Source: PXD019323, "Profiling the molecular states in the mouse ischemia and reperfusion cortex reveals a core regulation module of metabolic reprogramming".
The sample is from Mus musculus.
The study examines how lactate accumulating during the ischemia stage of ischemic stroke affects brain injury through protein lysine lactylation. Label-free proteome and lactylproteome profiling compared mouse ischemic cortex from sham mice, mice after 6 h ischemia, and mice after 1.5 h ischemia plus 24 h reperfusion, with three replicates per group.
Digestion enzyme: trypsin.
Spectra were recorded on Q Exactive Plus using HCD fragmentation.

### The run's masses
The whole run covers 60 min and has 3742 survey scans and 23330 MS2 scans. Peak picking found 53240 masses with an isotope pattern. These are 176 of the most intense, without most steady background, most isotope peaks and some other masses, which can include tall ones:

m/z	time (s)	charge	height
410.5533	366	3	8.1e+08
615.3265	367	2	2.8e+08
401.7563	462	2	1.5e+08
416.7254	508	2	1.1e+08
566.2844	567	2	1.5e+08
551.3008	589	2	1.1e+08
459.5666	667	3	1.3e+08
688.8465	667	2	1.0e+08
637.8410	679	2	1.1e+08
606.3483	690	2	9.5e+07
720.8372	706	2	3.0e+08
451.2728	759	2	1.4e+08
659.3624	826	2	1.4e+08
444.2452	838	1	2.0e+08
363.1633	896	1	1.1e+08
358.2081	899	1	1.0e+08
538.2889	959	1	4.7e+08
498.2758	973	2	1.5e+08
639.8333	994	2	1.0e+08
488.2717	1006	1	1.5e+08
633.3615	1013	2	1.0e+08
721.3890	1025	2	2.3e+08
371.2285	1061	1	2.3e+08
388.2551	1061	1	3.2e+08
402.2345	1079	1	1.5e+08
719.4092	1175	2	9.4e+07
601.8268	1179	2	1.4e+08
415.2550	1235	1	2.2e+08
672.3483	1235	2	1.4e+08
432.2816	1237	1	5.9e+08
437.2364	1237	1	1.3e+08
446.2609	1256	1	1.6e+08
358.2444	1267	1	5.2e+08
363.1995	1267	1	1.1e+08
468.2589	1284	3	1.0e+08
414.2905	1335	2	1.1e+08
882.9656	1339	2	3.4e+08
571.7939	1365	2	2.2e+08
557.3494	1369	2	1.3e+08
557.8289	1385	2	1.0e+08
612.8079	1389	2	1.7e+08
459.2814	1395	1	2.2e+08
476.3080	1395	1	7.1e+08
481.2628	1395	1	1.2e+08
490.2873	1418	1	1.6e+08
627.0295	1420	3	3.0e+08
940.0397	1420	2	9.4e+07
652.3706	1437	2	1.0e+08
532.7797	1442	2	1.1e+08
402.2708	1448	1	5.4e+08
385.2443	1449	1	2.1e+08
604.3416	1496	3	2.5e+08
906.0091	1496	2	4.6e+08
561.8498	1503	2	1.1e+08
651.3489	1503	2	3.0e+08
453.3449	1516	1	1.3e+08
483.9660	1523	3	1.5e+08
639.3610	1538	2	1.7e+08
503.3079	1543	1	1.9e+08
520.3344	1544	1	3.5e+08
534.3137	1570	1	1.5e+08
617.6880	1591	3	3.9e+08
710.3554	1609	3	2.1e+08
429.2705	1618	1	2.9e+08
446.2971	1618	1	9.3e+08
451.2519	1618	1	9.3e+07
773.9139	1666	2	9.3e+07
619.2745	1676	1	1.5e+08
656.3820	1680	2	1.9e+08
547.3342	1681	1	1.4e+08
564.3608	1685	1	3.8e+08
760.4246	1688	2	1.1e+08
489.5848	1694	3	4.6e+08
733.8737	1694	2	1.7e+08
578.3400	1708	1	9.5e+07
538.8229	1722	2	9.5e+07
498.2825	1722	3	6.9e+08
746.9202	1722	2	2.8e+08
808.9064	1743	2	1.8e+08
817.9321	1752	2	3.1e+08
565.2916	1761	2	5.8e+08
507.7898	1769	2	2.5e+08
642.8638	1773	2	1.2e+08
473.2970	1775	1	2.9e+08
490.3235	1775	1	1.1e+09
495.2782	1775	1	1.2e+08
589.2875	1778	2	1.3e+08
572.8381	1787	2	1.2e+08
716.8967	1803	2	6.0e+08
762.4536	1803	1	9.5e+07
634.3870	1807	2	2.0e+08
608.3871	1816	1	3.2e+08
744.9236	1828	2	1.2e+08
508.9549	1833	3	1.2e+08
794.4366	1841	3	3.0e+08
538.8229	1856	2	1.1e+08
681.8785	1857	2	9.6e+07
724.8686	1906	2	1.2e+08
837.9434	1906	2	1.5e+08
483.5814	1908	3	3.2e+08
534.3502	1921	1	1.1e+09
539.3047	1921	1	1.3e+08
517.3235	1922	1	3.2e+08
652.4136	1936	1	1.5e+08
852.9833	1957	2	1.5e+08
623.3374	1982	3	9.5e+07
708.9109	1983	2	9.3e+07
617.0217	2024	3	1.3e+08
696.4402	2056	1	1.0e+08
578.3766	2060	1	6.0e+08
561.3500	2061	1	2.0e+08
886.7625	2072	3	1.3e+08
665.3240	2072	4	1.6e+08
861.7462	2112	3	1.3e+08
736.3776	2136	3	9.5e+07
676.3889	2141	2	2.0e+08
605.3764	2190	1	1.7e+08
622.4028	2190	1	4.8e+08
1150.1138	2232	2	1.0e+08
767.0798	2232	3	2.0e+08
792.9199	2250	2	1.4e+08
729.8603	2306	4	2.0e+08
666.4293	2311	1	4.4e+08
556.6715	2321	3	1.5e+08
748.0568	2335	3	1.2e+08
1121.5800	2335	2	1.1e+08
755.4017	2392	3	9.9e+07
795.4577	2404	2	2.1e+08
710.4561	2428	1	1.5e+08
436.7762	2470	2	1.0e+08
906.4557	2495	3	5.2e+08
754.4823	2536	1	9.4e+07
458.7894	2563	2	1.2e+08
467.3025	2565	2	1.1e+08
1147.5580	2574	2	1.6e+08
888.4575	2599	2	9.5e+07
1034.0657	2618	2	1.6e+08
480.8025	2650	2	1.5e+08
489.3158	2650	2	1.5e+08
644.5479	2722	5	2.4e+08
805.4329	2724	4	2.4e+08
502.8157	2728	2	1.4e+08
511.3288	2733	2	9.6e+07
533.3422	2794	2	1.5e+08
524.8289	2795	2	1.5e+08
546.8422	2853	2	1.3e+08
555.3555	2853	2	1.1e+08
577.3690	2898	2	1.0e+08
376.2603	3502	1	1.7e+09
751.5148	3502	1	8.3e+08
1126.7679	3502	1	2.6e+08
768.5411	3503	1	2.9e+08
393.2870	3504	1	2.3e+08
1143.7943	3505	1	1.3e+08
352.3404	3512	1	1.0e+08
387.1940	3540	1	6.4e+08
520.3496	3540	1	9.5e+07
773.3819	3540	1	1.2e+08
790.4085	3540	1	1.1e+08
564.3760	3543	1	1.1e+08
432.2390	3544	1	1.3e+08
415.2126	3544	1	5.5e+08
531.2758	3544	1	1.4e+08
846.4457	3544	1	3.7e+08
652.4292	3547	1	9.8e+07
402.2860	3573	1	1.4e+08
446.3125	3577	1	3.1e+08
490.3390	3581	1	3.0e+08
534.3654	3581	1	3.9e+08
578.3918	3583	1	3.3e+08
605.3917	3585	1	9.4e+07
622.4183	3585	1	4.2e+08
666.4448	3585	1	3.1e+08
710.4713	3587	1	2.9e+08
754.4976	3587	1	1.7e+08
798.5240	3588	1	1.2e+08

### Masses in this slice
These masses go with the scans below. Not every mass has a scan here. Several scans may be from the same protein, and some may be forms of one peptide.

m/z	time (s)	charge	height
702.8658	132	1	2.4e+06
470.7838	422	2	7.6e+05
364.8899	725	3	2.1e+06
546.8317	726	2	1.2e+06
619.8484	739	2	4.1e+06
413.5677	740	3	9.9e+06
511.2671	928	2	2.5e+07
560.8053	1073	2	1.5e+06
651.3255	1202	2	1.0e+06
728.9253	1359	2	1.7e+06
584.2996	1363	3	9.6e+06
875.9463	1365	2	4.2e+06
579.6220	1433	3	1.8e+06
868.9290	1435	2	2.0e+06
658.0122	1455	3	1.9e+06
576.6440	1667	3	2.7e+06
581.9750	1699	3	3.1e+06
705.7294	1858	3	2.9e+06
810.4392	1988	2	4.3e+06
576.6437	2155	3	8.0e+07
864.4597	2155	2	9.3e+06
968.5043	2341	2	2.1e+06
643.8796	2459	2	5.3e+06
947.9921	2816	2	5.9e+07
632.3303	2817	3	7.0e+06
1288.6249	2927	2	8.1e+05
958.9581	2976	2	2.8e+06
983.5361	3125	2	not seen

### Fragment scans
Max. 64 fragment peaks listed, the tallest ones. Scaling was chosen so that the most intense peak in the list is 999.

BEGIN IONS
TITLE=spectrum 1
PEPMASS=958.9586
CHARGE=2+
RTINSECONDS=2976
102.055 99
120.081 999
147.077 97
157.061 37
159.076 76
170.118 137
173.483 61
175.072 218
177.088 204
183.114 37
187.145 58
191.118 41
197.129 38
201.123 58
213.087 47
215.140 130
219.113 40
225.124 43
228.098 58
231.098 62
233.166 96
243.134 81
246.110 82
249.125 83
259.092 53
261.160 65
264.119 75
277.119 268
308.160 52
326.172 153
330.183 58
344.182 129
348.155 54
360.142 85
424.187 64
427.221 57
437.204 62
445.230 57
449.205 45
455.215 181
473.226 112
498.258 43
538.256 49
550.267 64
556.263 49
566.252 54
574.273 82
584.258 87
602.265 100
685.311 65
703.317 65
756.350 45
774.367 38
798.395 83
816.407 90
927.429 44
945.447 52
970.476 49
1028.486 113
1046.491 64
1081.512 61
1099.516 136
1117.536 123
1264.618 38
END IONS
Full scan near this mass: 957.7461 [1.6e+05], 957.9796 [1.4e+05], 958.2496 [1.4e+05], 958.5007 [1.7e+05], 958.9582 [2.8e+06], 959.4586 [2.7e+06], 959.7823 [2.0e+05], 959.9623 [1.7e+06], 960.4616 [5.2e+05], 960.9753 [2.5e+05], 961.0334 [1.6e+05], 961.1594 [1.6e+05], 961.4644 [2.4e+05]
Best match: ELTEEK[+86.0368]ETAFEFLSSA
Confidence: highly likely, 90%
Interpreted peaks:
y(2)+: 177.088
y(3)+: 264.119
b(2)+: 243.134
b(3)+: 344.182
b(4)+: 473.226
b(5)+: 602.265
b(6)+: 816.407
b(7)+: 945.447
b(8)+: 1046.491
b(9)+: 1117.536
b(10)+: 1264.618
y(2)-H2O+: 159.076
y(3)-H2O+: 246.110
b(2)-H2O+: 225.124
b(3)-H2O+: 326.172
b(4)-H2O+: 455.215
b(5)-H2O+: 584.258
b(6)-H2O+: 798.395
b(7)-H2O+: 927.429
b(8)-H2O+: 1028.486
b(9)-H2O+: 1099.516
b(9)-H2O++: 550.267
a(1)+: 102.055
a(2)+: 215.140
a(4)+: 445.230
a(5)+: 574.273
int(SS-CO): 147.077
int(SS-H2O): 157.061
int(SS): 175.072
int(LS-H2O): 183.114
int(AF-CO): 191.118
int(LS): 201.123
int(TE-H2O): 213.087
int(AF): 219.113
int(TE): 231.098
int(FL-CO): 233.166
int(FE-CO): 249.125
int(EE): 259.092
int(FL): 261.160
int(FE): 277.119
int(AFE): 348.155
int(TEE): 360.142
int(FEF): 424.187
int(ETAF): 449.205
immonium F: 120.081

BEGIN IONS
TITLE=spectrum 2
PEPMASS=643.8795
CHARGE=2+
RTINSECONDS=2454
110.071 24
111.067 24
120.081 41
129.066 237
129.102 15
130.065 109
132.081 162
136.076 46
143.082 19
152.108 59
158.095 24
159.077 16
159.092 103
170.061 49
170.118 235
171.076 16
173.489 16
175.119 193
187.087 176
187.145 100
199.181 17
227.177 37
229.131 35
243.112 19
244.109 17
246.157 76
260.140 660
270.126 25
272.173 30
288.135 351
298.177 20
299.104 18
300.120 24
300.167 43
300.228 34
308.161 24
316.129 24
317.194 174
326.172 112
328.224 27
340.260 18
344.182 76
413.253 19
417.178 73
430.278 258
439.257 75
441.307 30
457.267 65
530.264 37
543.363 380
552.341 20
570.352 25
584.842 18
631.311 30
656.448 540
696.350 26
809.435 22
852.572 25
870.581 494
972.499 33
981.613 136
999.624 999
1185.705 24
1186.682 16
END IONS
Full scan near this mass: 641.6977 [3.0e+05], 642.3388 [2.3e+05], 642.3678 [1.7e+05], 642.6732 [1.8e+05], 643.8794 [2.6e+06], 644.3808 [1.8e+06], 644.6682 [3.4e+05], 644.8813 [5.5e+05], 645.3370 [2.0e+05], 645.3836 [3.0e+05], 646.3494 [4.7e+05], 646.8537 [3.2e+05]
Best match: TWEK[+86.0368]LLLAAR
Confidence: highly likely, 90%
Interpreted peaks:
y(1)+: 175.119
y(2)+: 246.157
y(3)+: 317.194
y(4)+: 430.278
y(5)+: 543.363
y(6)+: 656.448
y(7)+: 870.581
y(8)+: 999.624
y(9)+: 1185.705
b(2)+: 288.135
b(3)+: 417.178
b(4)+: 631.311
y(1)-NH3+: 158.095
y(2)-NH3+: 229.131
y(3)-NH3+: 300.167
y(4)-NH3+: 413.253
y(8)-H2O+: 981.613
y(9)-NH3++: 584.842
b(2)-H2O+: 270.126
a(2)+: 260.140
int(AA): 143.082
int(LL-CO): 199.181
int(LL): 227.177
int(K[+86.0368]L-CO): 300.228
int(WE): 316.129
int(EK[+86.0368]-H2O): 326.172
int(K[+86.0368]L): 328.224
int(LLL): 340.260
int(EK[+86.0368]): 344.182
int(EK[+86.0368]L-H2O): 439.257
int(K[+86.0368]LL): 441.307
int(EK[+86.0368]L): 457.267
int(WEK[+86.0368]): 530.264
int(EK[+86.0368]LL): 570.352
immonium W: 159.092

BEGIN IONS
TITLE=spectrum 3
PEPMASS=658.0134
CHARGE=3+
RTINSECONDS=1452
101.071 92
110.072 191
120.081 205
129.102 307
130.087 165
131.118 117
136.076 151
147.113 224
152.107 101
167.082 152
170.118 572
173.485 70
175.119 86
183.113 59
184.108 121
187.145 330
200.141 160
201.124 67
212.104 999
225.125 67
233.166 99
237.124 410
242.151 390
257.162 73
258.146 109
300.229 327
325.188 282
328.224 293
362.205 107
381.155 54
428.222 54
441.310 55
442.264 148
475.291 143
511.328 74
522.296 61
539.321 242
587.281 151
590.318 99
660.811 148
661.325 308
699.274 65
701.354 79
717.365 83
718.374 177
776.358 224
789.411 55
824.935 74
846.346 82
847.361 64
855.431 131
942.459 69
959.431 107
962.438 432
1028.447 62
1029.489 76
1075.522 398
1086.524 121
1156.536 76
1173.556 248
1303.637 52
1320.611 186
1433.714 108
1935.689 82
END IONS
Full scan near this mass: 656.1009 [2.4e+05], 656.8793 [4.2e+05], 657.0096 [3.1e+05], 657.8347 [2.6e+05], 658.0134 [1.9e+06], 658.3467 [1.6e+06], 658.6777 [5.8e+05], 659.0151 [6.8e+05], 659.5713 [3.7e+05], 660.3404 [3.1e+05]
Best match: PNIK[+86.0368]IFSGSSHQDLSQK
Confidence: about even, 45%
Other candidates: PNIK[+86.0368]LFSGSSHQDLSQK [about even, 45%]
The sequence fits with Ile and with Leu.
Interpreted peaks (best match):
y(1)+: 147.113
y(3)+: 362.205
y(4)+: 475.291
y(5)+: 590.318
y(6)+: 718.374
y(7)+: 855.431
y(7)++: 428.222
y(8)+: 942.459
y(9)+: 1029.489
y(10)+: 1086.524
y(11)+: 1173.556
y(11)++: 587.281
y(12)+: 1320.611
y(12)++: 660.811
y(13)+: 1433.714
y(13)++: 717.365
b(2)+: 212.104
b(3)+: 325.188
b(4)+: 539.321
y(1)-H2O+: 129.102
y(1)-NH3+: 130.087
y(2)-H2O+: 257.162
y(2)-NH3+: 258.146
y(6)-NH3+: 701.354
y(11)-NH3+: 1156.536
b(4)-NH3+: 522.296
a(2)+: 184.108
a(4)+: 511.328
int(LS-H2O): 183.113
int(LS): 201.124
int(IK[+86.0368]-CO): 300.229
int(IK[+86.0368]): 328.224
int(HQD): 381.155
int(IK[+86.0368]I): 441.310
int(NIK[+86.0368]): 442.264
immonium Q: 101.071
immonium H: 110.072
immonium F: 120.081

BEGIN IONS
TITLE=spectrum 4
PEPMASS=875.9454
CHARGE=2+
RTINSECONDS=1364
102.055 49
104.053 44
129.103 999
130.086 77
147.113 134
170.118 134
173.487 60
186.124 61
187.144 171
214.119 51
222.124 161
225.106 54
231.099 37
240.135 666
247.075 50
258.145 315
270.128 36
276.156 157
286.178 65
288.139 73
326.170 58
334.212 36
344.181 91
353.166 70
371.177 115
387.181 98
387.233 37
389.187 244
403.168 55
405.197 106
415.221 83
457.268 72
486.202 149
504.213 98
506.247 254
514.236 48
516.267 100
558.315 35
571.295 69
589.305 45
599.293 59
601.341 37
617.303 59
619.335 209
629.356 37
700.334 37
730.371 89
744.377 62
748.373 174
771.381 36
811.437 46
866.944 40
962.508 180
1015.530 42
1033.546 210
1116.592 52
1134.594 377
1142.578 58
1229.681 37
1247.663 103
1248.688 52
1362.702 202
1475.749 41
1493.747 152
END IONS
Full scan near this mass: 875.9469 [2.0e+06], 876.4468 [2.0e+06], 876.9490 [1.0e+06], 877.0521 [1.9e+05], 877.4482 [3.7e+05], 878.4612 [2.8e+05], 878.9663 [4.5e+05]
Best match: EKMDLTAK[+86.0368]ELTEEK
Confidence: highly likely, 90%
Interpreted peaks:
y(1)+: 147.113
y(2)+: 276.156
y(3)+: 405.197
y(4)+: 506.247
y(5)+: 619.335
y(6)+: 748.373
y(7)+: 962.508
y(8)+: 1033.546
y(9)+: 1134.594
y(10)+: 1247.663
y(11)+: 1362.702
y(12)+: 1493.747
y(13)++: 811.437
b(2)+: 258.145
b(3)+: 389.187
b(4)+: 504.213
b(5)+: 617.303
b(12)+: 1475.749
y(1)-H2O+: 129.103
y(1)-NH3+: 130.086
y(6)-H2O+: 730.371
y(8)-H2O+: 1015.530
y(9)-H2O+: 1116.592
y(10)-H2O+: 1229.681
b(2)-H2O+: 240.135
b(3)-H2O+: 371.177
b(4)-H2O+: 486.202
b(5)-H2O+: 599.293
b(6)-H2O+: 700.334
b(7)-H2O+: 771.381
a(1)+: 102.055
a(5)+: 589.305
parent-H2O++: 866.944
int(TE): 231.099
int(MD): 247.075
int(AK[+86.0368]): 286.178
int(K[+86.0368]E-H2O): 326.170
int(K[+86.0368]E): 344.181
int(AK[+86.0368]E): 415.221
int(K[+86.0368]EL): 457.268
int(TAK[+86.0368]E): 516.267
int(K[+86.0368]ELT): 558.315
immonium M: 104.053

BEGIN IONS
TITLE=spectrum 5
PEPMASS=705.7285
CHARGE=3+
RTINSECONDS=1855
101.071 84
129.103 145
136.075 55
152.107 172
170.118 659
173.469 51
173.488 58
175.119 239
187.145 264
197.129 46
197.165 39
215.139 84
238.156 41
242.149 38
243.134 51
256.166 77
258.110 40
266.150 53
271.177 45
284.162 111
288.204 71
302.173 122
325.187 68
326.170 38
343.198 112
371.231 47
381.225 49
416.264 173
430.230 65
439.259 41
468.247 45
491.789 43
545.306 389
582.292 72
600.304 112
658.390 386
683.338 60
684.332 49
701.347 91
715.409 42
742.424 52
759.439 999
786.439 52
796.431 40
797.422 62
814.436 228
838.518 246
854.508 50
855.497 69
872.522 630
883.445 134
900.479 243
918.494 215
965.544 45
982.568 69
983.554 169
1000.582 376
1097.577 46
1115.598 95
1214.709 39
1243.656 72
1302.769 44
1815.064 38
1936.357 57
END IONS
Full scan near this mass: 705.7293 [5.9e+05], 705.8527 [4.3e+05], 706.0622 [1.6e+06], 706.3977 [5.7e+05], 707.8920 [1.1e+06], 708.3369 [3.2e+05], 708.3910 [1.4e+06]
Best match: KLENDTISK[+86.0368]QLTLEQLR
Confidence: highly likely, 90%
Interpreted peaks:
y(1)+: 175.119
y(2)+: 288.204
y(3)+: 416.264
y(4)+: 545.306
y(5)+: 658.390
y(6)+: 759.439
y(7)+: 872.522
y(8)+: 1000.582
y(9)+: 1214.709
b(3)+: 371.231
b(5)+: 600.304
b(6)+: 701.347
b(7)+: 814.436
b(9)+: 1115.598
b(10)+: 1243.656
y(2)-NH3+: 271.177
y(7)-H2O+: 854.508
y(7)-NH3+: 855.497
y(8)-H2O+: 982.568
y(8)-NH3+: 983.554
y(8)-H2O++: 491.789
b(4)-NH3+: 468.247
b(5)-H2O+: 582.292
b(6)-H2O+: 683.338
a(7)+: 786.439
int(TI-CO): 187.145
int(TI-H2O): 197.129
int(TI): 215.139
int(QL): 242.149
int(LE): 243.134
int(EQ): 258.110
int(SK[+86.0368]-H2O): 284.162
int(SK[+86.0368]): 302.173
int(K[+86.0368]Q): 343.198
int(SK[+86.0368]Q): 430.230
immonium Q: 101.071

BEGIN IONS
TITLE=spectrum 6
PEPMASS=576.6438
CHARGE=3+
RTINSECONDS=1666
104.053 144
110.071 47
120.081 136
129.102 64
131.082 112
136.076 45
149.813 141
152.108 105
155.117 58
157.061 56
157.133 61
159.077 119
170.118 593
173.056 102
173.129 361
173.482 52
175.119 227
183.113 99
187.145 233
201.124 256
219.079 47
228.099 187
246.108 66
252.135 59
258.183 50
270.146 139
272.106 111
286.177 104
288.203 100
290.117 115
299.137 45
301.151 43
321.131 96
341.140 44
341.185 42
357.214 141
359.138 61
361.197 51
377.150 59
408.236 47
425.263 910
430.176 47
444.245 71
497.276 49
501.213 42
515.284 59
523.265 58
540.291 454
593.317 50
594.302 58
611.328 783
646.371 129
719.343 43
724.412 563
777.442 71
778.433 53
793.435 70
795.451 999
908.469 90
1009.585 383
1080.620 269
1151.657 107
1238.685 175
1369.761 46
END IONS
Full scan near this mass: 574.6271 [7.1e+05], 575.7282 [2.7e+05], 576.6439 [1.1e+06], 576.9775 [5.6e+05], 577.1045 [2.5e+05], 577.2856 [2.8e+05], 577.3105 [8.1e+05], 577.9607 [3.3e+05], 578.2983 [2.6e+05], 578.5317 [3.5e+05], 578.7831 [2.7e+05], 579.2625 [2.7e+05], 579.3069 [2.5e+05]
Best match: LSSAMSAAK[+86.0368]AIADHIR
Confidence: highly likely, 90%
Interpreted peaks:
y(1)+: 175.119
y(2)+: 288.203
y(3)+: 425.263
y(4)+: 540.291
y(5)+: 611.328
y(6)+: 724.412
y(7)+: 795.451
y(8)+: 1009.585
y(9)+: 1080.620
y(10)+: 1151.657
y(11)+: 1238.685
b(2)+: 201.124
b(8)+: 719.343
y(3)-NH3+: 408.236
y(4)-NH3+: 523.265
y(5)-H2O+: 593.317
y(5)-NH3+: 594.302
y(7)-H2O+: 777.442
b(2)-H2O+: 183.113
b(3)-H2O+: 270.146
b(4)-H2O+: 341.185
a(2)+: 173.129
int(SA-CO): 131.082
int(SA): 159.077
int(MS): 219.079
int(SSA-H2O): 228.099
int(SSA): 246.108
int(AK[+86.0368]-CO): 258.183
int(SAM-H2O): 272.106
int(AK[+86.0368]): 286.177
int(SAM): 290.117
int(AAK[+86.0368]): 357.214
int(SSAM): 377.150
int(SAAK[+86.0368]): 444.245
immonium M: 104.053
immonium H: 110.071

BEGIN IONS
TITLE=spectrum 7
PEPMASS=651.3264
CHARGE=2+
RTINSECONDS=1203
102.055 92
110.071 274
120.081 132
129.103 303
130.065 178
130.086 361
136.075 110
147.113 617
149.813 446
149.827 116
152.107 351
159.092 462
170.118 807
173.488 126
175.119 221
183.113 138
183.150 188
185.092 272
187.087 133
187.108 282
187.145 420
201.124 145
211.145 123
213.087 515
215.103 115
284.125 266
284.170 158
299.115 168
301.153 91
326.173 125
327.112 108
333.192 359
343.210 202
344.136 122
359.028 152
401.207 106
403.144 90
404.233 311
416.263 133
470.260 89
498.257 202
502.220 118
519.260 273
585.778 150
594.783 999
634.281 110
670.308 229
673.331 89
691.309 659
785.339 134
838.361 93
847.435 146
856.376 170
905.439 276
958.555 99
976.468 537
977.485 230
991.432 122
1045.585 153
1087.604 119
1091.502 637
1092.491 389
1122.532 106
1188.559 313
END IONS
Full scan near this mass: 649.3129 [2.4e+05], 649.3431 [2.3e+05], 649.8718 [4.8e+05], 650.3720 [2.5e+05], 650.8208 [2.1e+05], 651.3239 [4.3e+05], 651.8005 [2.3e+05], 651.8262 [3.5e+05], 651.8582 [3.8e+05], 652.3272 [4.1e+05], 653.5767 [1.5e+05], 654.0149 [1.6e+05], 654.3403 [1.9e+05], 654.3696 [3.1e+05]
Best match: IPDAK[+86.0368]GDDAWK
Confidence: highly likely, 90%
Interpreted peaks:
y(1)+: 147.113
y(2)+: 333.192
y(3)+: 404.233
y(4)+: 519.260
y(5)+: 634.281
y(6)+: 691.309
y(7)+: 905.439
y(8)+: 976.468
y(9)+: 1091.502
y(10)+: 1188.559
y(10)++: 594.783
b(2)+: 211.145
b(3)+: 326.173
y(1)-H2O+: 129.103
y(1)-NH3+: 130.086
y(4)-NH3+: 502.220
y(10)-H2O++: 585.778
a(2)+: 183.150
int(PD-CO): 185.092
int(PD): 213.087
int(PDA): 284.125
int(DAK[+86.0368]): 401.207
int(PDAK[+86.0368]): 498.257
int(PDAK[+86.0368]GD): 670.308
immonium W: 159.092

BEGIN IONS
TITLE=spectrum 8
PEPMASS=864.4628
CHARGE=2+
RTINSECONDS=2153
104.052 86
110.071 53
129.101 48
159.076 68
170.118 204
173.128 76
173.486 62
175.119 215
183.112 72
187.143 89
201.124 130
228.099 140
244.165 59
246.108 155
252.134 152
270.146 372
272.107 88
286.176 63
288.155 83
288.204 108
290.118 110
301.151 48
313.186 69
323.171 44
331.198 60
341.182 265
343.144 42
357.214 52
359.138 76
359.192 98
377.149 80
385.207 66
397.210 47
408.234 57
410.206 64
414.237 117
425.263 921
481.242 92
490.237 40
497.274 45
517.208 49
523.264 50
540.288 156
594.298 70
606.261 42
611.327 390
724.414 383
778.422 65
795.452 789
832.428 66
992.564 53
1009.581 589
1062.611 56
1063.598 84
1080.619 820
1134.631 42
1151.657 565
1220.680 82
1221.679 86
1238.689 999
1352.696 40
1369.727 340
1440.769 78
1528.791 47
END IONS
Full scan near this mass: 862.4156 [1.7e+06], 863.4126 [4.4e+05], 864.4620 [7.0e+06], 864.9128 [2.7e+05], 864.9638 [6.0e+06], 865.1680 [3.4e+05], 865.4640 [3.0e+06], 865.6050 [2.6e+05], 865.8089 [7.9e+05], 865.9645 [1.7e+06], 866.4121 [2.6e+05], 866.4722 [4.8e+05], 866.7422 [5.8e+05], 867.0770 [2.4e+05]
The same neutral mass as scan 6, at another charge, but 8 min later. Shared peaks include scan 6's y(4)+, y(5)+, y(6)+, y(7)+, y(8)+, y(9)+, y(10)+ and y(11)+.
Best match: LSSAMSAAK[+86.0368]AIADHIR
Confidence: highly likely, 90%
Interpreted peaks:
y(1)+: 175.119
y(2)+: 288.204
y(3)+: 425.263
y(4)+: 540.288
y(5)+: 611.327
y(6)+: 724.414
y(7)+: 795.452
y(8)+: 1009.581
y(9)+: 1080.619
y(10)+: 1151.657
y(11)+: 1238.689
y(12)+: 1369.727
y(13)+: 1440.769
b(2)+: 201.124
b(3)+: 288.155
b(4)+: 359.192
b(5)+: 490.237
y(3)-NH3+: 408.234
y(4)-NH3+: 523.264
y(5)-NH3+: 594.298
y(7)-NH3+: 778.422
y(8)-NH3+: 992.564
y(9)-H2O+: 1062.611
y(9)-NH3+: 1063.598
y(10)-NH3+: 1134.631
y(11)-H2O+: 1220.680
y(12)-NH3+: 1352.696
b(2)-H2O+: 183.112
b(3)-H2O+: 270.146
b(4)-H2O+: 341.182
a(2)+: 173.128
a(4)+: 331.198
int(SA): 159.076
int(SSA-H2O): 228.099
int(SSA): 246.108
int(SAM-H2O): 272.107
int(AK[+86.0368]): 286.176
int(SAM): 290.118
int(AAK[+86.0368]): 357.214
int(SSAM): 377.149
immonium M: 104.052
immonium H: 110.071
y(11)-H2O+ isotope: 1221.679

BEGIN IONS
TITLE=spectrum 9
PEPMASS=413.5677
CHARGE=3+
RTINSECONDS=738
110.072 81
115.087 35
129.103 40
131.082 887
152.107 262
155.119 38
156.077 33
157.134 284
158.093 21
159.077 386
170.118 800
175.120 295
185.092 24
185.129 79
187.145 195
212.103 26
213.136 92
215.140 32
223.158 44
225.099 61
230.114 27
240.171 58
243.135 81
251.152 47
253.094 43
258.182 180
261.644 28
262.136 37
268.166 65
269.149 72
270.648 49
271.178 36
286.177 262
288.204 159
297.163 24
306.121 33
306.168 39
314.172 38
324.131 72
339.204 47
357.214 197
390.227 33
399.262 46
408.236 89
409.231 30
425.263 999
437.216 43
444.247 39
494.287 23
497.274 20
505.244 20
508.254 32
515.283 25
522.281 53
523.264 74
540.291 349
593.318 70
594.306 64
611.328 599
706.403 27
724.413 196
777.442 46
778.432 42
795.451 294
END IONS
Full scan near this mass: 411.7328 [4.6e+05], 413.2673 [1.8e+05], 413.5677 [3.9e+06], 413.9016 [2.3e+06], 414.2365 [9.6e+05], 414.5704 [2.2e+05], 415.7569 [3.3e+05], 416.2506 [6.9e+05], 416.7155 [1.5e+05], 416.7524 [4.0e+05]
Compared with scan 6, this peptide measures about 489.23 Da lighter. Shared peaks include that scan's y(1)+, y(2)+, y(3)+, y(4)+, y(5)+, y(6)+ and y(7)+. Moved by the same mass: that scan's b(8)+ to 230.114 (b(3)+ here).
Best match: SAAK[+86.0368]AIADHIR
Confidence: highly likely, 90%
Interpreted peaks:
y(1)+: 175.120
y(2)+: 288.204
y(3)+: 425.263
y(3)++: 213.136
y(4)+: 540.291
y(4)++: 270.648
y(5)+: 611.328
y(5)++: 306.168
y(6)+: 724.413
y(7)+: 795.451
b(2)+: 159.077
b(3)+: 230.114
b(4)+: 444.247
b(5)+: 515.283
y(1)-NH3+: 158.093
y(2)-NH3+: 271.178
y(3)-NH3+: 408.236
y(4)-H2O+: 522.281
y(4)-NH3+: 523.264
y(4)-H2O++: 261.644
y(4)-NH3++: 262.136
y(5)-H2O+: 593.318
y(5)-NH3+: 594.306
y(5)-H2O++: 297.163
y(6)-H2O+: 706.403
y(7)-H2O+: 777.442
b(3)-H2O+: 212.103
b(5)-H2O+: 497.274
a(2)+: 131.082
int(AI-CO): 157.134
int(AI): 185.129
int(HI-CO): 223.158
int(DH-CO): 225.099
int(HI): 251.152
int(DH): 253.094
int(AK[+86.0368]-CO): 258.182
int(AK[+86.0368]): 286.177
int(ADH): 324.131
int(AAK[+86.0368]): 357.214
int(K[+86.0368]AI): 399.262
int(IADH): 437.216
immonium H: 110.072

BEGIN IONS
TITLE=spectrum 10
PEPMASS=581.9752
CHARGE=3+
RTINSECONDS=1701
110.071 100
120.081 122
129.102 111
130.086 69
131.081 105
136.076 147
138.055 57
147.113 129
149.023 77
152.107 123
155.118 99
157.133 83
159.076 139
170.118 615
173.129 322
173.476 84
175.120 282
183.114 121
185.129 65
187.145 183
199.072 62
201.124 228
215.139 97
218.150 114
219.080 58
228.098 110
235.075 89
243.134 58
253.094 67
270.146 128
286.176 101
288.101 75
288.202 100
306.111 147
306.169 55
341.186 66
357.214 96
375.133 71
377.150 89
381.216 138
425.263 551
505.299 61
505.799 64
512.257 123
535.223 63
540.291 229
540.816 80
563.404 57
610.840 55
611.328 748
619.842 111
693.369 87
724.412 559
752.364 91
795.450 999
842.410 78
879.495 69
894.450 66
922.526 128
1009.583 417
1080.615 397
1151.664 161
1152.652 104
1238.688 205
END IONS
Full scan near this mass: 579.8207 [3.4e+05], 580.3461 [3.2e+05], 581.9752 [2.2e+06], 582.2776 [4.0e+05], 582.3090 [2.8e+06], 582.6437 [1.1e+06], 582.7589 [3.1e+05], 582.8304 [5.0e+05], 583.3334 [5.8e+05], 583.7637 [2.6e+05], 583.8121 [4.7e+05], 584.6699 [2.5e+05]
Against scan 8, the neutral mass is about 15.99 Da heavier. Recurring here: that scan's y(4)+, y(5)+, y(6)+, y(7)+, y(8)+, y(9)+, y(10)+ and y(11)+.
Best match: LSSAM[+15.9949]SAAK[+86.0368]AIADHIR
Confidence: highly likely, 90%
Interpreted peaks:
y(1)+: 175.120
y(2)+: 288.202
y(3)+: 425.263
y(4)+: 540.291
y(5)+: 611.328
y(5)++: 306.169
y(6)+: 724.412
y(7)+: 795.450
y(8)+: 1009.583
y(8)++: 505.299
y(9)+: 1080.615
y(9)++: 540.816
y(10)+: 1151.664
y(11)+: 1238.688
y(11)++: 619.842
y(12)++: 693.369
b(2)+: 201.124
y(11)-H2O++: 610.840
b(2)-H2O+: 183.114
b(3)-H2O+: 270.146
b(4)-H2O+: 341.186
a(2)+: 173.129
int(SA-CO): 131.081
int(AI-CO): 157.133
int(SA): 159.076
int(AI): 185.129
int(AM[+15.9949]): 219.080
int(M[+15.9949]S): 235.075
int(DH): 253.094
int(AK[+86.0368]): 286.176
int(SAM[+15.9949]-H2O): 288.101
int(SAM[+15.9949]): 306.111
int(AAK[+86.0368]): 357.214
int(AM[+15.9949]SA): 377.150
immonium H: 110.071
y(8)++ isotope: 505.799

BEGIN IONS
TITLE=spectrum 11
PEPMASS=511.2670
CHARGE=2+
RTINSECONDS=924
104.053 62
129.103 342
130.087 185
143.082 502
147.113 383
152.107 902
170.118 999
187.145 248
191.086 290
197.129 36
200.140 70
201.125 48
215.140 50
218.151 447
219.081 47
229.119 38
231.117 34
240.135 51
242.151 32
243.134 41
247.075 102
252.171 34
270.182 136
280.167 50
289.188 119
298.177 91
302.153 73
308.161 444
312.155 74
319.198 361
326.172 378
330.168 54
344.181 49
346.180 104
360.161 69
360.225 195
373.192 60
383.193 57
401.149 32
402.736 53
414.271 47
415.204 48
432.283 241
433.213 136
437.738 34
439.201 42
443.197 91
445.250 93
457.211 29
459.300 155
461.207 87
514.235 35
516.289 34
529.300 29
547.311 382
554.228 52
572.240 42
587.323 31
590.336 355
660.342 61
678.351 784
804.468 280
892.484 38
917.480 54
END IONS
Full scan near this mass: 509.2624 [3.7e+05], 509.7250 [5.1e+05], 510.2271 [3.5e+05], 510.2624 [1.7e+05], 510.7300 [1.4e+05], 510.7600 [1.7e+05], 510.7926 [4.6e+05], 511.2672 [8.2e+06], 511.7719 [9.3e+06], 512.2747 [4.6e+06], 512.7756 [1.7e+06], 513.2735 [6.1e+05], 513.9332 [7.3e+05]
Best match: EK[+86.0368]MDLTAK
Confidence: highly likely, 90%
Interpreted peaks:
y(1)+: 147.113
y(2)+: 218.151
y(3)+: 319.198
y(4)+: 432.283
y(5)+: 547.311
y(6)+: 678.351
y(7)+: 892.484
b(2)+: 344.181
y(1)-H2O+: 129.103
y(1)-NH3+: 130.087
y(2)-H2O+: 200.140
y(2)-NH3+: 201.125
y(4)-H2O+: 414.271
y(5)-H2O+: 529.300
y(6)-H2O+: 660.342
y(7)-H2O++: 437.738
b(2)-H2O+: 326.172
b(3)-H2O+: 457.211
b(4)-H2O+: 572.240
int(DLT-H2O): 312.155
int(DLT): 330.168
int(MDL): 360.161
int(K[+86.0368]MD): 461.207
immonium M: 104.053

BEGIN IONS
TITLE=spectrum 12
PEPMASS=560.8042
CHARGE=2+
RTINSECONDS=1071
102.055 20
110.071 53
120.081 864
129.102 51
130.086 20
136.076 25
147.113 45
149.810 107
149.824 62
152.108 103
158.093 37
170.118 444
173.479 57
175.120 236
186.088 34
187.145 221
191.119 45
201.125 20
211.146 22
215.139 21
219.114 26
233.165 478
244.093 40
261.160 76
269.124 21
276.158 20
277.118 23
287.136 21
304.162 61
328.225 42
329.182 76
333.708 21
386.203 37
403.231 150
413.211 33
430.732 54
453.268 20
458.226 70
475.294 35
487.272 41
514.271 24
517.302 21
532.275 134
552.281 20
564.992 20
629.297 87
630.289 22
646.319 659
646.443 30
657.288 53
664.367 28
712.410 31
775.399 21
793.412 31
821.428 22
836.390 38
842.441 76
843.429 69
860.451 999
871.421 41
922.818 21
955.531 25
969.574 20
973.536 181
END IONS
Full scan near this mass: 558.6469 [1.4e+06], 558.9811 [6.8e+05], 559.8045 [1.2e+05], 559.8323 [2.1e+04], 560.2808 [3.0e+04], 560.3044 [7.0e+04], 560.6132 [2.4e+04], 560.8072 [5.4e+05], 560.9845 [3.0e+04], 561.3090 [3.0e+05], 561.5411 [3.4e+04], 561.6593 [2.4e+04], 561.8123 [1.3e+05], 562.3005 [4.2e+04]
Best match: FLK[+86.0368]NEVER
Confidence: highly likely, 90%
Interpreted peaks:
y(1)+: 175.120
y(2)+: 304.162
y(3)+: 403.231
y(4)+: 532.275
y(5)+: 646.319
y(6)+: 860.451
y(6)++: 430.732
y(7)+: 973.536
y(7)++: 487.272
b(2)+: 261.160
b(3)+: 475.294
y(1)-NH3+: 158.093
y(2)-NH3+: 287.136
y(3)-NH3+: 386.203
y(5)-NH3+: 629.297
y(6)-H2O+: 842.441
y(6)-NH3+: 843.429
y(7)-H2O+: 955.531
a(2)+: 233.165
int(NE): 244.093
int(LK[+86.0368]): 328.225
int(K[+86.0368]N): 329.182
int(K[+86.0368]NE): 458.226
immonium E: 102.055
immonium F: 120.081

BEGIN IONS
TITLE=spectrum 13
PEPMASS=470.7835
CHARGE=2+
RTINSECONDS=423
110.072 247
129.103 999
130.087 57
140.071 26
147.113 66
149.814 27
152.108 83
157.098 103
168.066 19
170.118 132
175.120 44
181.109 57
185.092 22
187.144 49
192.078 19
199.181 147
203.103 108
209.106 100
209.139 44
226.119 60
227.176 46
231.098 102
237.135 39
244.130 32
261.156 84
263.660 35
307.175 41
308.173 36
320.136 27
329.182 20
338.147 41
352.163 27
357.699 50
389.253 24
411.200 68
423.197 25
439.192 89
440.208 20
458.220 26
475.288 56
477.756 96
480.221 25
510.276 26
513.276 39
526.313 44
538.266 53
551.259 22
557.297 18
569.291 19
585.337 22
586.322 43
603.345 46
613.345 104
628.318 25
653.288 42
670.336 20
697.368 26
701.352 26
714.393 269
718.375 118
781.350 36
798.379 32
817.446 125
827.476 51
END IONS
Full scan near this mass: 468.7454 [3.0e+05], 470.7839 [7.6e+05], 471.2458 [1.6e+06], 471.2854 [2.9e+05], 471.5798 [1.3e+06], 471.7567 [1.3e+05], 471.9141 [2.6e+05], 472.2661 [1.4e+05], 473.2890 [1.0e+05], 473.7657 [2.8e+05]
Best match: LLTSHK[+86.0368]R
Confidence: more likely than not, 75%
Interpreted peaks:
y(1)+: 175.120
y(2)+: 389.253
y(3)+: 526.313
y(4)+: 613.345
y(4)++: 307.175
y(5)+: 714.393
y(5)++: 357.699
y(6)+: 827.476
b(2)+: 227.176
y(5)-NH3+: 697.368
a(2)+: 199.181
immonium H: 110.072

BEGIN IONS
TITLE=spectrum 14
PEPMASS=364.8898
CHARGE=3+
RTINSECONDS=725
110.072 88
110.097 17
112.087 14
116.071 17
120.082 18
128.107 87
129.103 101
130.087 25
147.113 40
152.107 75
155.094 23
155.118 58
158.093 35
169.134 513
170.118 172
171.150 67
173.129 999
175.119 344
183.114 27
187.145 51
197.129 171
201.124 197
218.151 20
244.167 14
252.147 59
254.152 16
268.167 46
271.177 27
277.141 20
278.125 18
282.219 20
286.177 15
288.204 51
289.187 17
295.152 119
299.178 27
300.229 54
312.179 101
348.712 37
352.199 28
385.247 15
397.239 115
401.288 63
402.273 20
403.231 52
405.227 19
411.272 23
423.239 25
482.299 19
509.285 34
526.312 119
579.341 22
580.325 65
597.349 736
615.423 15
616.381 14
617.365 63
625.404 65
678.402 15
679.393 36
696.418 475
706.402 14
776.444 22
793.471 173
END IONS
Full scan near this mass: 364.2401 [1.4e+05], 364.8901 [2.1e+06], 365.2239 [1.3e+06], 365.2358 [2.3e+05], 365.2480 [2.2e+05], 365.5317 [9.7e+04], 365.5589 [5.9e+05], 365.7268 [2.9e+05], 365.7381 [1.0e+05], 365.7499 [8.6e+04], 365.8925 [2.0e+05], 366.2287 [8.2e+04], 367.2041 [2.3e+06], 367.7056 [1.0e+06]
Best match: TVVPVAK[+86.0368]HR
Confidence: highly likely, 90%
Interpreted peaks:
y(1)+: 175.119
y(2)+: 312.179
y(3)+: 526.312
y(4)+: 597.349
y(4)++: 299.178
y(5)+: 696.418
y(5)++: 348.712
y(6)+: 793.471
b(2)+: 201.124
y(1)-NH3+: 158.093
y(2)-NH3+: 295.152
y(3)-NH3+: 509.285
y(4)-H2O+: 579.341
y(4)-NH3+: 580.325
y(5)-NH3+: 679.393
y(6)-NH3+: 776.444
b(2)-H2O+: 183.114
a(2)+: 173.129
int(VP-CO): 169.134
int(VP): 197.129
int(PVA): 268.167
int(AK[+86.0368]): 286.177
int(K[+86.0368]H): 352.199
int(VAK[+86.0368]): 385.247
int(AK[+86.0368]H): 423.239
int(PVAK[+86.0368]): 482.299
immonium H: 110.072
immonium R-NH3: 112.087

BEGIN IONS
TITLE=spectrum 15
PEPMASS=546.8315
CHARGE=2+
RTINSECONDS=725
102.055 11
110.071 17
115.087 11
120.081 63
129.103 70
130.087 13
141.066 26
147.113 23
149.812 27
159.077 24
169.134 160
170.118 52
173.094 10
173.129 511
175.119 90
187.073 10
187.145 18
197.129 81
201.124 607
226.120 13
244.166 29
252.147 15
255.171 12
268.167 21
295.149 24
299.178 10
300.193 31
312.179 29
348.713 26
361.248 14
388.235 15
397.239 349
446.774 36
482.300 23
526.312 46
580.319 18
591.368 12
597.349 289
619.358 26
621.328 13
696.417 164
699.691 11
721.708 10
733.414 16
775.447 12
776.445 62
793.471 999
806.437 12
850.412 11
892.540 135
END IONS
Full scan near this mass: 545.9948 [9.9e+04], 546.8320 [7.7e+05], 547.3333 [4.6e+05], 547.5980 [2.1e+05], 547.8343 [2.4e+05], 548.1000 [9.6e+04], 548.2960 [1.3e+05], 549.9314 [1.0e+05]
Same neutral mass as scan 14, at another charge and at about the same time. Shared peaks include that scan's y(1)+, y(2)+, y(3)+, y(4)+, y(4)++, y(5)+, y(5)++ and y(6)+.
Best match: TVVPVAK[+86.0368]HR
Confidence: highly likely, 90%
Interpreted peaks:
y(1)+: 175.119
y(2)+: 312.179
y(3)+: 526.312
y(4)+: 597.349
y(4)++: 299.178
y(5)+: 696.417
y(5)++: 348.713
y(6)+: 793.471
y(7)+: 892.540
y(7)++: 446.774
b(2)+: 201.124
b(3)+: 300.193
y(2)-NH3+: 295.149
y(4)-NH3+: 580.319
y(6)-NH3+: 776.445
a(2)+: 173.129
int(VP-CO): 169.134
int(VP): 197.129
int(PVA): 268.167
int(PVAK[+86.0368]): 482.300
int(PVAK[+86.0368]H): 619.358
immonium H: 110.071

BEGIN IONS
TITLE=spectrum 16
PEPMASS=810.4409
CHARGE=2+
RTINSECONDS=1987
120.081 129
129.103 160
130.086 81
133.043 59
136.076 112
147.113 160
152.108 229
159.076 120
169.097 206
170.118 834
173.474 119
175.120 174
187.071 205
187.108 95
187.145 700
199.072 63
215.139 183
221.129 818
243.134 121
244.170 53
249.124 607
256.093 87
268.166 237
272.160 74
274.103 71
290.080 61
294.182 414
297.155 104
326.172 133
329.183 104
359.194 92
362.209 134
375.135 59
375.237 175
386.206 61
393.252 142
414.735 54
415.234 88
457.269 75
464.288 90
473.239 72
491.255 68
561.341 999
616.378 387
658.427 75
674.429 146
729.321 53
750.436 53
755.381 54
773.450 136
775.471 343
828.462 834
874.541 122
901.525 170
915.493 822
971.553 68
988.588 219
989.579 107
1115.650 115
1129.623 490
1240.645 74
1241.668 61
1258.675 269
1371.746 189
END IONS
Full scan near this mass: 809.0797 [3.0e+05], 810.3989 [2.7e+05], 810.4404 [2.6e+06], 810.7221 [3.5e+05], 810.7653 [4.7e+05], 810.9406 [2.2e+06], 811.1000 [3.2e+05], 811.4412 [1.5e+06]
Best match: TFLEK[+86.0368]SPDLQSLR
Confidence: highly likely, 90%
Interpreted peaks:
y(1)+: 175.120
y(3)+: 375.237
y(5)+: 616.378
y(7)+: 828.462
y(7)++: 414.735
y(8)+: 915.493
y(9)+: 1129.623
y(10)+: 1258.675
y(11)+: 1371.746
b(2)+: 249.124
b(3)+: 362.209
b(4)+: 491.255
y(10)-H2O+: 1240.645
b(4)-H2O+: 473.239
a(2)+: 221.129
int(PDL): 326.172
int(LQS): 329.183
int(LEK[+86.0368]): 457.269
immonium F: 120.081

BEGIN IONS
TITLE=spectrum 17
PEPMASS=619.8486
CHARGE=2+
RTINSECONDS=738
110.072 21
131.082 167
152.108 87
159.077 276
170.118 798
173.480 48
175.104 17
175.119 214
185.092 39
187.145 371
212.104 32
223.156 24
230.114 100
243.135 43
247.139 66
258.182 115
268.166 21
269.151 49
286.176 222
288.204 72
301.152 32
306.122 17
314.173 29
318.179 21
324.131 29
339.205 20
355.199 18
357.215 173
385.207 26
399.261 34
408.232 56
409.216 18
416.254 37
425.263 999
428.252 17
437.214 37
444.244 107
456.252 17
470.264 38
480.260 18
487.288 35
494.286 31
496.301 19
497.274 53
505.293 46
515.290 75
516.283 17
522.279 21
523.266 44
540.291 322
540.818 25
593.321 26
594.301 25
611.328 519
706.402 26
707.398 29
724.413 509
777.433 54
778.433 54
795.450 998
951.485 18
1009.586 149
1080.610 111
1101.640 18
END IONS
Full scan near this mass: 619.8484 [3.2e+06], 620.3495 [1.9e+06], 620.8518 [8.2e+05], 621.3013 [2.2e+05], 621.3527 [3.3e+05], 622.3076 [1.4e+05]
Same neutral mass as scan 9, at another charge and at about the same time. The peaks in common include that scan's b(4)+, y(1)+, y(2)+, y(3)+, y(4)+, y(5)+, y(6)+ and y(7)+.
Best match: SAAK[+86.0368]AIADHIR
Confidence: highly likely, 90%
Interpreted peaks:
y(1)+: 175.119
y(2)+: 288.204
y(3)+: 425.263
y(4)+: 540.291
y(5)+: 611.328
y(6)+: 724.413
y(7)+: 795.450
y(8)+: 1009.586
y(8)++: 505.293
y(9)+: 1080.610
y(9)++: 540.818
b(2)+: 159.077
b(3)+: 230.114
b(4)+: 444.244
b(9)+: 951.485
y(3)-NH3+: 408.232
y(4)-H2O+: 522.279
y(4)-NH3+: 523.266
y(5)-H2O+: 593.321
y(5)-NH3+: 594.301
y(6)-H2O+: 706.402
y(7)-H2O+: 777.433
b(3)-H2O+: 212.104
b(5)-H2O+: 497.274
a(2)+: 131.082
a(4)+: 416.254
int(AK[+86.0368]-CO): 258.182
int(AK[+86.0368]): 286.176
int(ADH): 324.131
int(AAK[+86.0368]): 357.215
int(K[+86.0368]AI): 399.261
int(AAK[+86.0368]A): 428.252
int(IADH): 437.214
immonium H: 110.072
y(7)-H2O+ isotope: 778.433

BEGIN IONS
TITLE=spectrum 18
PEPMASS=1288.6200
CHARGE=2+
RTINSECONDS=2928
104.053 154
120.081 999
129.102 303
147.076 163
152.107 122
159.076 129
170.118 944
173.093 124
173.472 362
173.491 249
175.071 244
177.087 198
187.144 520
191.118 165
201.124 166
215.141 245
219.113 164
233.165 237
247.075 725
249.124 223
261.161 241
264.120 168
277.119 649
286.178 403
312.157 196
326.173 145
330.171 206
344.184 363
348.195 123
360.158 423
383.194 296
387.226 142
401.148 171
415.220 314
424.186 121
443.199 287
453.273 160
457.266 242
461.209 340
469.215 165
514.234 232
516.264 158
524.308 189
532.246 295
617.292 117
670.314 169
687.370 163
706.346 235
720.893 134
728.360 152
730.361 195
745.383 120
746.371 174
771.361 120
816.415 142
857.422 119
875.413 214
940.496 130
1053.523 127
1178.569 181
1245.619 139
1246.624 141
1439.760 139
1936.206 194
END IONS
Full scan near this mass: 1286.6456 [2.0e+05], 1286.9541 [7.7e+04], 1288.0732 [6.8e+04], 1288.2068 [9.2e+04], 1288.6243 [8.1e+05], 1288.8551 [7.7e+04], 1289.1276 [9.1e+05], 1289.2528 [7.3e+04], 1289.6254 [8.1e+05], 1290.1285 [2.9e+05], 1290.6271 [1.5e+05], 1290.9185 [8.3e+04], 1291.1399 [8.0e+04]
Best match: MDLTAK[+86.0368]ELTEEKETAFEFLSSA
Confidence: about even, 40%
Interpreted peaks:
y(2)+: 177.087
y(3)+: 264.120
b(2)+: 247.075
b(3)+: 360.158
b(4)+: 461.209
b(5)+: 532.246
b(6)+: 746.371
b(7)+: 875.413
y(2)-H2O+: 159.076
b(4)-H2O+: 443.199
b(5)-H2O+: 514.234
b(6)-H2O+: 728.360
b(7)-H2O+: 857.422
int(LTA): 286.178
int(ELT-H2O): 326.173
int(ELT): 344.184
int(FLS): 348.195
int(TAK[+86.0368]): 387.226
int(AK[+86.0368]E): 415.220
int(FEF): 424.186
int(K[+86.0368]EL): 457.266
int(TAK[+86.0368]E): 516.264
immonium M: 104.053
immonium F: 120.081

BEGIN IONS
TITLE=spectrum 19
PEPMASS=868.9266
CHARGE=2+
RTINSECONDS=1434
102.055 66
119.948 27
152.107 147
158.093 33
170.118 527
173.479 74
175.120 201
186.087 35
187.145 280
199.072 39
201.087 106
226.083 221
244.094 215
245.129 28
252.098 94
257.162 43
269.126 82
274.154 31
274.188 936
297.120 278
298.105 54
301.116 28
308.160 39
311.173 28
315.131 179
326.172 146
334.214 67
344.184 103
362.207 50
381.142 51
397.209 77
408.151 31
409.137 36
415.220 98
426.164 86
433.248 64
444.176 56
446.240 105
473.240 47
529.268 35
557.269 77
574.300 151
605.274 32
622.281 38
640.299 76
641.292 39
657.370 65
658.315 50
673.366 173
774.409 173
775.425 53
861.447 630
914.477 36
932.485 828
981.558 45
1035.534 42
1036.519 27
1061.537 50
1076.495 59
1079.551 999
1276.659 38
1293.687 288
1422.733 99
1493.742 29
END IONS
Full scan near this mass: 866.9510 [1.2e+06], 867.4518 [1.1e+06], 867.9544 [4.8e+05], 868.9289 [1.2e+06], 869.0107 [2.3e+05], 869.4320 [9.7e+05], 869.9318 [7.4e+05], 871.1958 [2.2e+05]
Best match: ENAEK[+86.0368]FASTVQGDVR
Confidence: highly likely, 90%
Interpreted peaks:
y(1)+: 175.120
y(2)+: 274.188
y(4)+: 446.240
y(5)+: 574.300
y(6)+: 673.366
y(7)+: 774.409
y(8)+: 861.447
y(9)+: 932.485
y(10)+: 1079.551
y(11)+: 1293.687
y(12)+: 1422.733
b(2)+: 244.094
b(3)+: 315.131
b(4)+: 444.176
b(5)+: 658.315
y(1)-NH3+: 158.093
y(2)-NH3+: 257.162
y(5)-NH3+: 557.269
y(9)-H2O+: 914.477
y(10)-H2O+: 1061.537
y(11)-NH3+: 1276.659
b(2)-H2O+: 226.083
b(3)-H2O+: 297.120
b(3)-NH3+: 298.105
b(4)-H2O+: 426.164
b(5)-H2O+: 640.299
a(1)+: 102.055
int(NA): 186.087
int(AE): 201.087
int(QGD): 301.116
int(EK[+86.0368]-H2O): 326.172
int(K[+86.0368]F-CO): 334.214
int(EK[+86.0368]): 344.184
int(K[+86.0368]F): 362.207
int(AEK[+86.0368]-H2O): 397.209
int(AEK[+86.0368]): 415.220
int(K[+86.0368]FA): 433.248
int(NAEK[+86.0368]): 529.268

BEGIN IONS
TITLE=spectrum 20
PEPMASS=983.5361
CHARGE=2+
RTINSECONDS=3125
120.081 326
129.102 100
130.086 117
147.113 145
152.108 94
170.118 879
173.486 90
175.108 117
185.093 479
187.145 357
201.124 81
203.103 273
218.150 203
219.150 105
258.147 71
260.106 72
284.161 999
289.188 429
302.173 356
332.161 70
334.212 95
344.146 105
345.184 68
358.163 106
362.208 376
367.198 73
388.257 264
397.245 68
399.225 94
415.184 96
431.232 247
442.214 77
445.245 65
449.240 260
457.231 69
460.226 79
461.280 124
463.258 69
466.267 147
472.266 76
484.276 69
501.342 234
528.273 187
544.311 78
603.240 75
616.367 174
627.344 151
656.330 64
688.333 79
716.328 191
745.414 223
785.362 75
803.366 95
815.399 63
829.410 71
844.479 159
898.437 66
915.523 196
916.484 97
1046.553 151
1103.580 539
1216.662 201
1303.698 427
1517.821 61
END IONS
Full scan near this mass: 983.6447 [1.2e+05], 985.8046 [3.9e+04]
Best match: TTVFK[+86.0368]SLGMAVEDLVAAK
Confidence: highly likely, 90%
Interpreted peaks:
y(1)+: 147.113
y(2)+: 218.150
y(3)+: 289.188
y(4)+: 388.257
y(5)+: 501.342
y(6)+: 616.367
y(7)+: 745.414
y(8)+: 844.479
y(9)+: 915.523
y(10)+: 1046.553
y(11)+: 1103.580
y(12)+: 1216.662
y(13)+: 1303.698
y(14)+: 1517.821
b(2)+: 203.103
b(3)+: 302.173
b(4)+: 449.240
y(1)-H2O+: 129.102
y(1)-NH3+: 130.086
y(2)-NH3+: 201.124
b(2)-H2O+: 185.093
b(3)-H2O+: 284.161
b(4)-H2O+: 431.232
a(2)+: 175.108
int(SLG): 258.147
int(GMA): 260.106
int(FK[+86.0368]-CO): 334.212
int(VED): 344.146
int(EDL): 358.163
int(FK[+86.0368]): 362.208
int(DLVA): 399.225
int(AVED): 415.184
int(VEDL): 457.231
int(VFK[+86.0368]): 461.280
immonium F: 120.081

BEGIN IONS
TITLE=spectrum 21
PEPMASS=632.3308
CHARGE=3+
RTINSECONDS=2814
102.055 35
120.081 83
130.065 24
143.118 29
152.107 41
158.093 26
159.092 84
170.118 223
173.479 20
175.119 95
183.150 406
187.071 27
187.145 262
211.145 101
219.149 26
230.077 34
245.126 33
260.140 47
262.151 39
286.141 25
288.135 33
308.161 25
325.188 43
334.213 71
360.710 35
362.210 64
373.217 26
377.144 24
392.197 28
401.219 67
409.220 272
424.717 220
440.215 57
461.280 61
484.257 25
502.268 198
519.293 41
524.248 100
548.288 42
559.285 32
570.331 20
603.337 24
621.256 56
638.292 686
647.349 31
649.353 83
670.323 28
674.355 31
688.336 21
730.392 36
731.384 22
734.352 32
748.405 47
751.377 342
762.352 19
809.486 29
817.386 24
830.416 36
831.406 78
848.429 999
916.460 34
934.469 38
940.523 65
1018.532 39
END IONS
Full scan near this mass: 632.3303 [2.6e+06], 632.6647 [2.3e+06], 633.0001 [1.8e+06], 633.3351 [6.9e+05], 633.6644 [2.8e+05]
Best match: TWK[+86.0368]FVEGLPINDFSR
Confidence: highly likely, 90%
Interpreted peaks:
y(1)+: 175.119
y(2)+: 262.151
y(3)+: 409.220
y(4)+: 524.248
y(5)+: 638.292
y(6)+: 751.377
y(7)+: 848.429
y(7)++: 424.717
y(9)+: 1018.532
b(2)+: 288.135
b(3)+: 502.268
b(5)+: 748.405
b(7)+: 934.469
y(1)-NH3+: 158.093
y(2)-NH3+: 245.126
y(3)-NH3+: 392.197
y(6)-NH3+: 734.352
y(7)-H2O+: 830.416
y(7)-NH3+: 831.406
b(3)-H2O+: 484.257
b(5)-H2O+: 730.392
b(5)-NH3+: 731.384
b(7)-H2O+: 916.460
a(2)+: 260.140
int(LP-CO): 183.150
int(EG): 187.071
int(LP): 211.145
int(ND): 230.077
int(VEG): 286.141
int(PIN): 325.188
int(K[+86.0368]F-CO): 334.213
int(K[+86.0368]F): 362.210
int(NDF): 377.144
int(WK[+86.0368]): 401.219
int(PIND): 440.215
int(K[+86.0368]FV): 461.280
int(WK[+86.0368]F): 548.288
immonium E: 102.055
immonium F: 120.081
immonium W: 159.092

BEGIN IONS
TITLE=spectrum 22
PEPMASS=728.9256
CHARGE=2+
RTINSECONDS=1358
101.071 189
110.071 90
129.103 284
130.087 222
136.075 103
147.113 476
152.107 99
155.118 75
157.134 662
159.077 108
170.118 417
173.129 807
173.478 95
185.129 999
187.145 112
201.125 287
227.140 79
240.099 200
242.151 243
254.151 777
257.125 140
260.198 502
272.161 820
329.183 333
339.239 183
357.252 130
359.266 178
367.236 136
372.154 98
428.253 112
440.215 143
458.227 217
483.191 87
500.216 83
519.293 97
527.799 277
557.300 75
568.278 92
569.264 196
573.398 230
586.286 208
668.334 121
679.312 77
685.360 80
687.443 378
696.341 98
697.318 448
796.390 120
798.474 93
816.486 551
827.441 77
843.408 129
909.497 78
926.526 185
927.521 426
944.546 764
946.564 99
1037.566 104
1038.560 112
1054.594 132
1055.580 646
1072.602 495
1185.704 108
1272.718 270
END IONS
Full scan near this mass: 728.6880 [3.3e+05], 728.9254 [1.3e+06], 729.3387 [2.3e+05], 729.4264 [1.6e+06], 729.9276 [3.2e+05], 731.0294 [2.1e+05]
Best match: LASLQQENK[+86.0368]VLK
Confidence: highly likely, 90%
Interpreted peaks:
y(1)+: 147.113
y(2)+: 260.198
y(3)+: 359.266
y(4)+: 573.398
y(5)+: 687.443
y(6)+: 816.486
y(7)+: 944.546
y(8)+: 1072.602
y(10)+: 1272.718
b(2)+: 185.129
b(3)+: 272.161
y(1)-H2O+: 129.103
y(1)-NH3+: 130.087
y(6)-H2O+: 798.474
y(7)-H2O+: 926.526
y(7)-NH3+: 927.521
y(8)-H2O+: 1054.594
y(8)-NH3+: 1055.580
y(8)-H2O++: 527.799
b(3)-H2O+: 254.151
b(4)-H2O+: 367.236
a(2)+: 157.134
int(AS): 159.077
int(SL-CO): 173.129
int(SL): 201.125
int(LQ): 242.151
int(QQ): 257.125
int(NK[+86.0368]): 329.183
int(QEN): 372.154
int(NK[+86.0368]V): 428.253
int(ENK[+86.0368]-H2O): 440.215
int(ENK[+86.0368]): 458.227
int(QENK[+86.0368]): 586.286
immonium Q: 101.071

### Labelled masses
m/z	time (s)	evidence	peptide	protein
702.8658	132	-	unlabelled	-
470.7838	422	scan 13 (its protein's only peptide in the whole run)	LLTSHK[+86.0368]R (uncertain)	Dkc1, if the peptide is right (rests on one peptide)
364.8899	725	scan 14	TVVPVAK[+86.0368]HR	Crym
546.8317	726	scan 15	TVVPVAK[+86.0368]HR	Crym
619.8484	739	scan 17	SAAK[+86.0368]AIADHIR	Mdh1
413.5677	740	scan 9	SAAK[+86.0368]AIADHIR	Mdh1
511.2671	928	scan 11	EK[+86.0368]MDLTAK	Mdh1
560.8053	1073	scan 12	FLK[+86.0368]NEVER	Ccdc6
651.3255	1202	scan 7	IPDAK[+86.0368]GDDAWK	Unc13a
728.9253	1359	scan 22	LASLQQENK[+86.0368]VLK	Ccdc6
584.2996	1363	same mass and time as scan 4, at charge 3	EKMDLTAK[+86.0368]ELTEEK	Mdh1
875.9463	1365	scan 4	EKMDLTAK[+86.0368]ELTEEK	Mdh1
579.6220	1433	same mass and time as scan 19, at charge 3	ENAEK[+86.0368]FASTVQGDVR	Crym
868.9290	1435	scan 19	ENAEK[+86.0368]FASTVQGDVR	Crym
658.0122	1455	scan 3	PNIK[+86.0368]IFSGSSHQDLSQK (I or L uncertain)	Prps1
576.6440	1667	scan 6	LSSAMSAAK[+86.0368]AIADHIR	Mdh1
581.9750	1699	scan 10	LSSAM[+15.9949]SAAK[+86.0368]AIADHIR	Mdh1
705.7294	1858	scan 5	KLENDTISK[+86.0368]QLTLEQLR	Ccdc6
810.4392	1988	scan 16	TFLEK[+86.0368]SPDLQSLR	Unc13a (or a close relative)
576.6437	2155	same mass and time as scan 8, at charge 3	LSSAMSAAK[+86.0368]AIADHIR	Mdh1
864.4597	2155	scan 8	LSSAMSAAK[+86.0368]AIADHIR	Mdh1
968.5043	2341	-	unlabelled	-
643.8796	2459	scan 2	TWEK[+86.0368]LLLAAR	Rpsa
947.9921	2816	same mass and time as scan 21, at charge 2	TWK[+86.0368]FVEGLPINDFSR	Mdh1
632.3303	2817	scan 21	TWK[+86.0368]FVEGLPINDFSR	Mdh1
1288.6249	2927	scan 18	MDLTAK[+86.0368]ELTEEKETAFEFLSSA (only a guess)	Mdh1, if the peptide is right
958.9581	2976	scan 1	ELTEEK[+86.0368]ETAFEFLSSA	Mdh1
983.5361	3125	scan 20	TTVFK[+86.0368]SLGMAVEDLVAAK	Crym

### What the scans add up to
- Scans 1, 4, 6, 8, 9, 10, 11, 17 and 21: 6 peptides of Malate dehydrogenase, cytoplasmic (Mdh1, P14152). These scans cover residues 240-255 and 296-334 of its 334 residues. Scan 18 may belong here too.
- Scans 5, 12 and 22: 3 peptides of Coiled-coil domain-containing protein 6 (Ccdc6, D3YZP9). These scans cover residues 56-67, 173-189 and 257-264 of its 469 residues.
- Scans 7 and 16: 2 peptides of Protein unc-13 homolog A (Unc13a, Q4KUS2). These scans cover residues 850-860 and 1492-1504 of its 1712 residues. 1 of the peptides could also come from a close relative.
- Scans 14, 15, 19 and 20: 3 peptides of Ketimine reductase mu-crystallin (Crym, O54983). These scans cover residues 48-56, 171-185 and 286-303 of its 313 residues.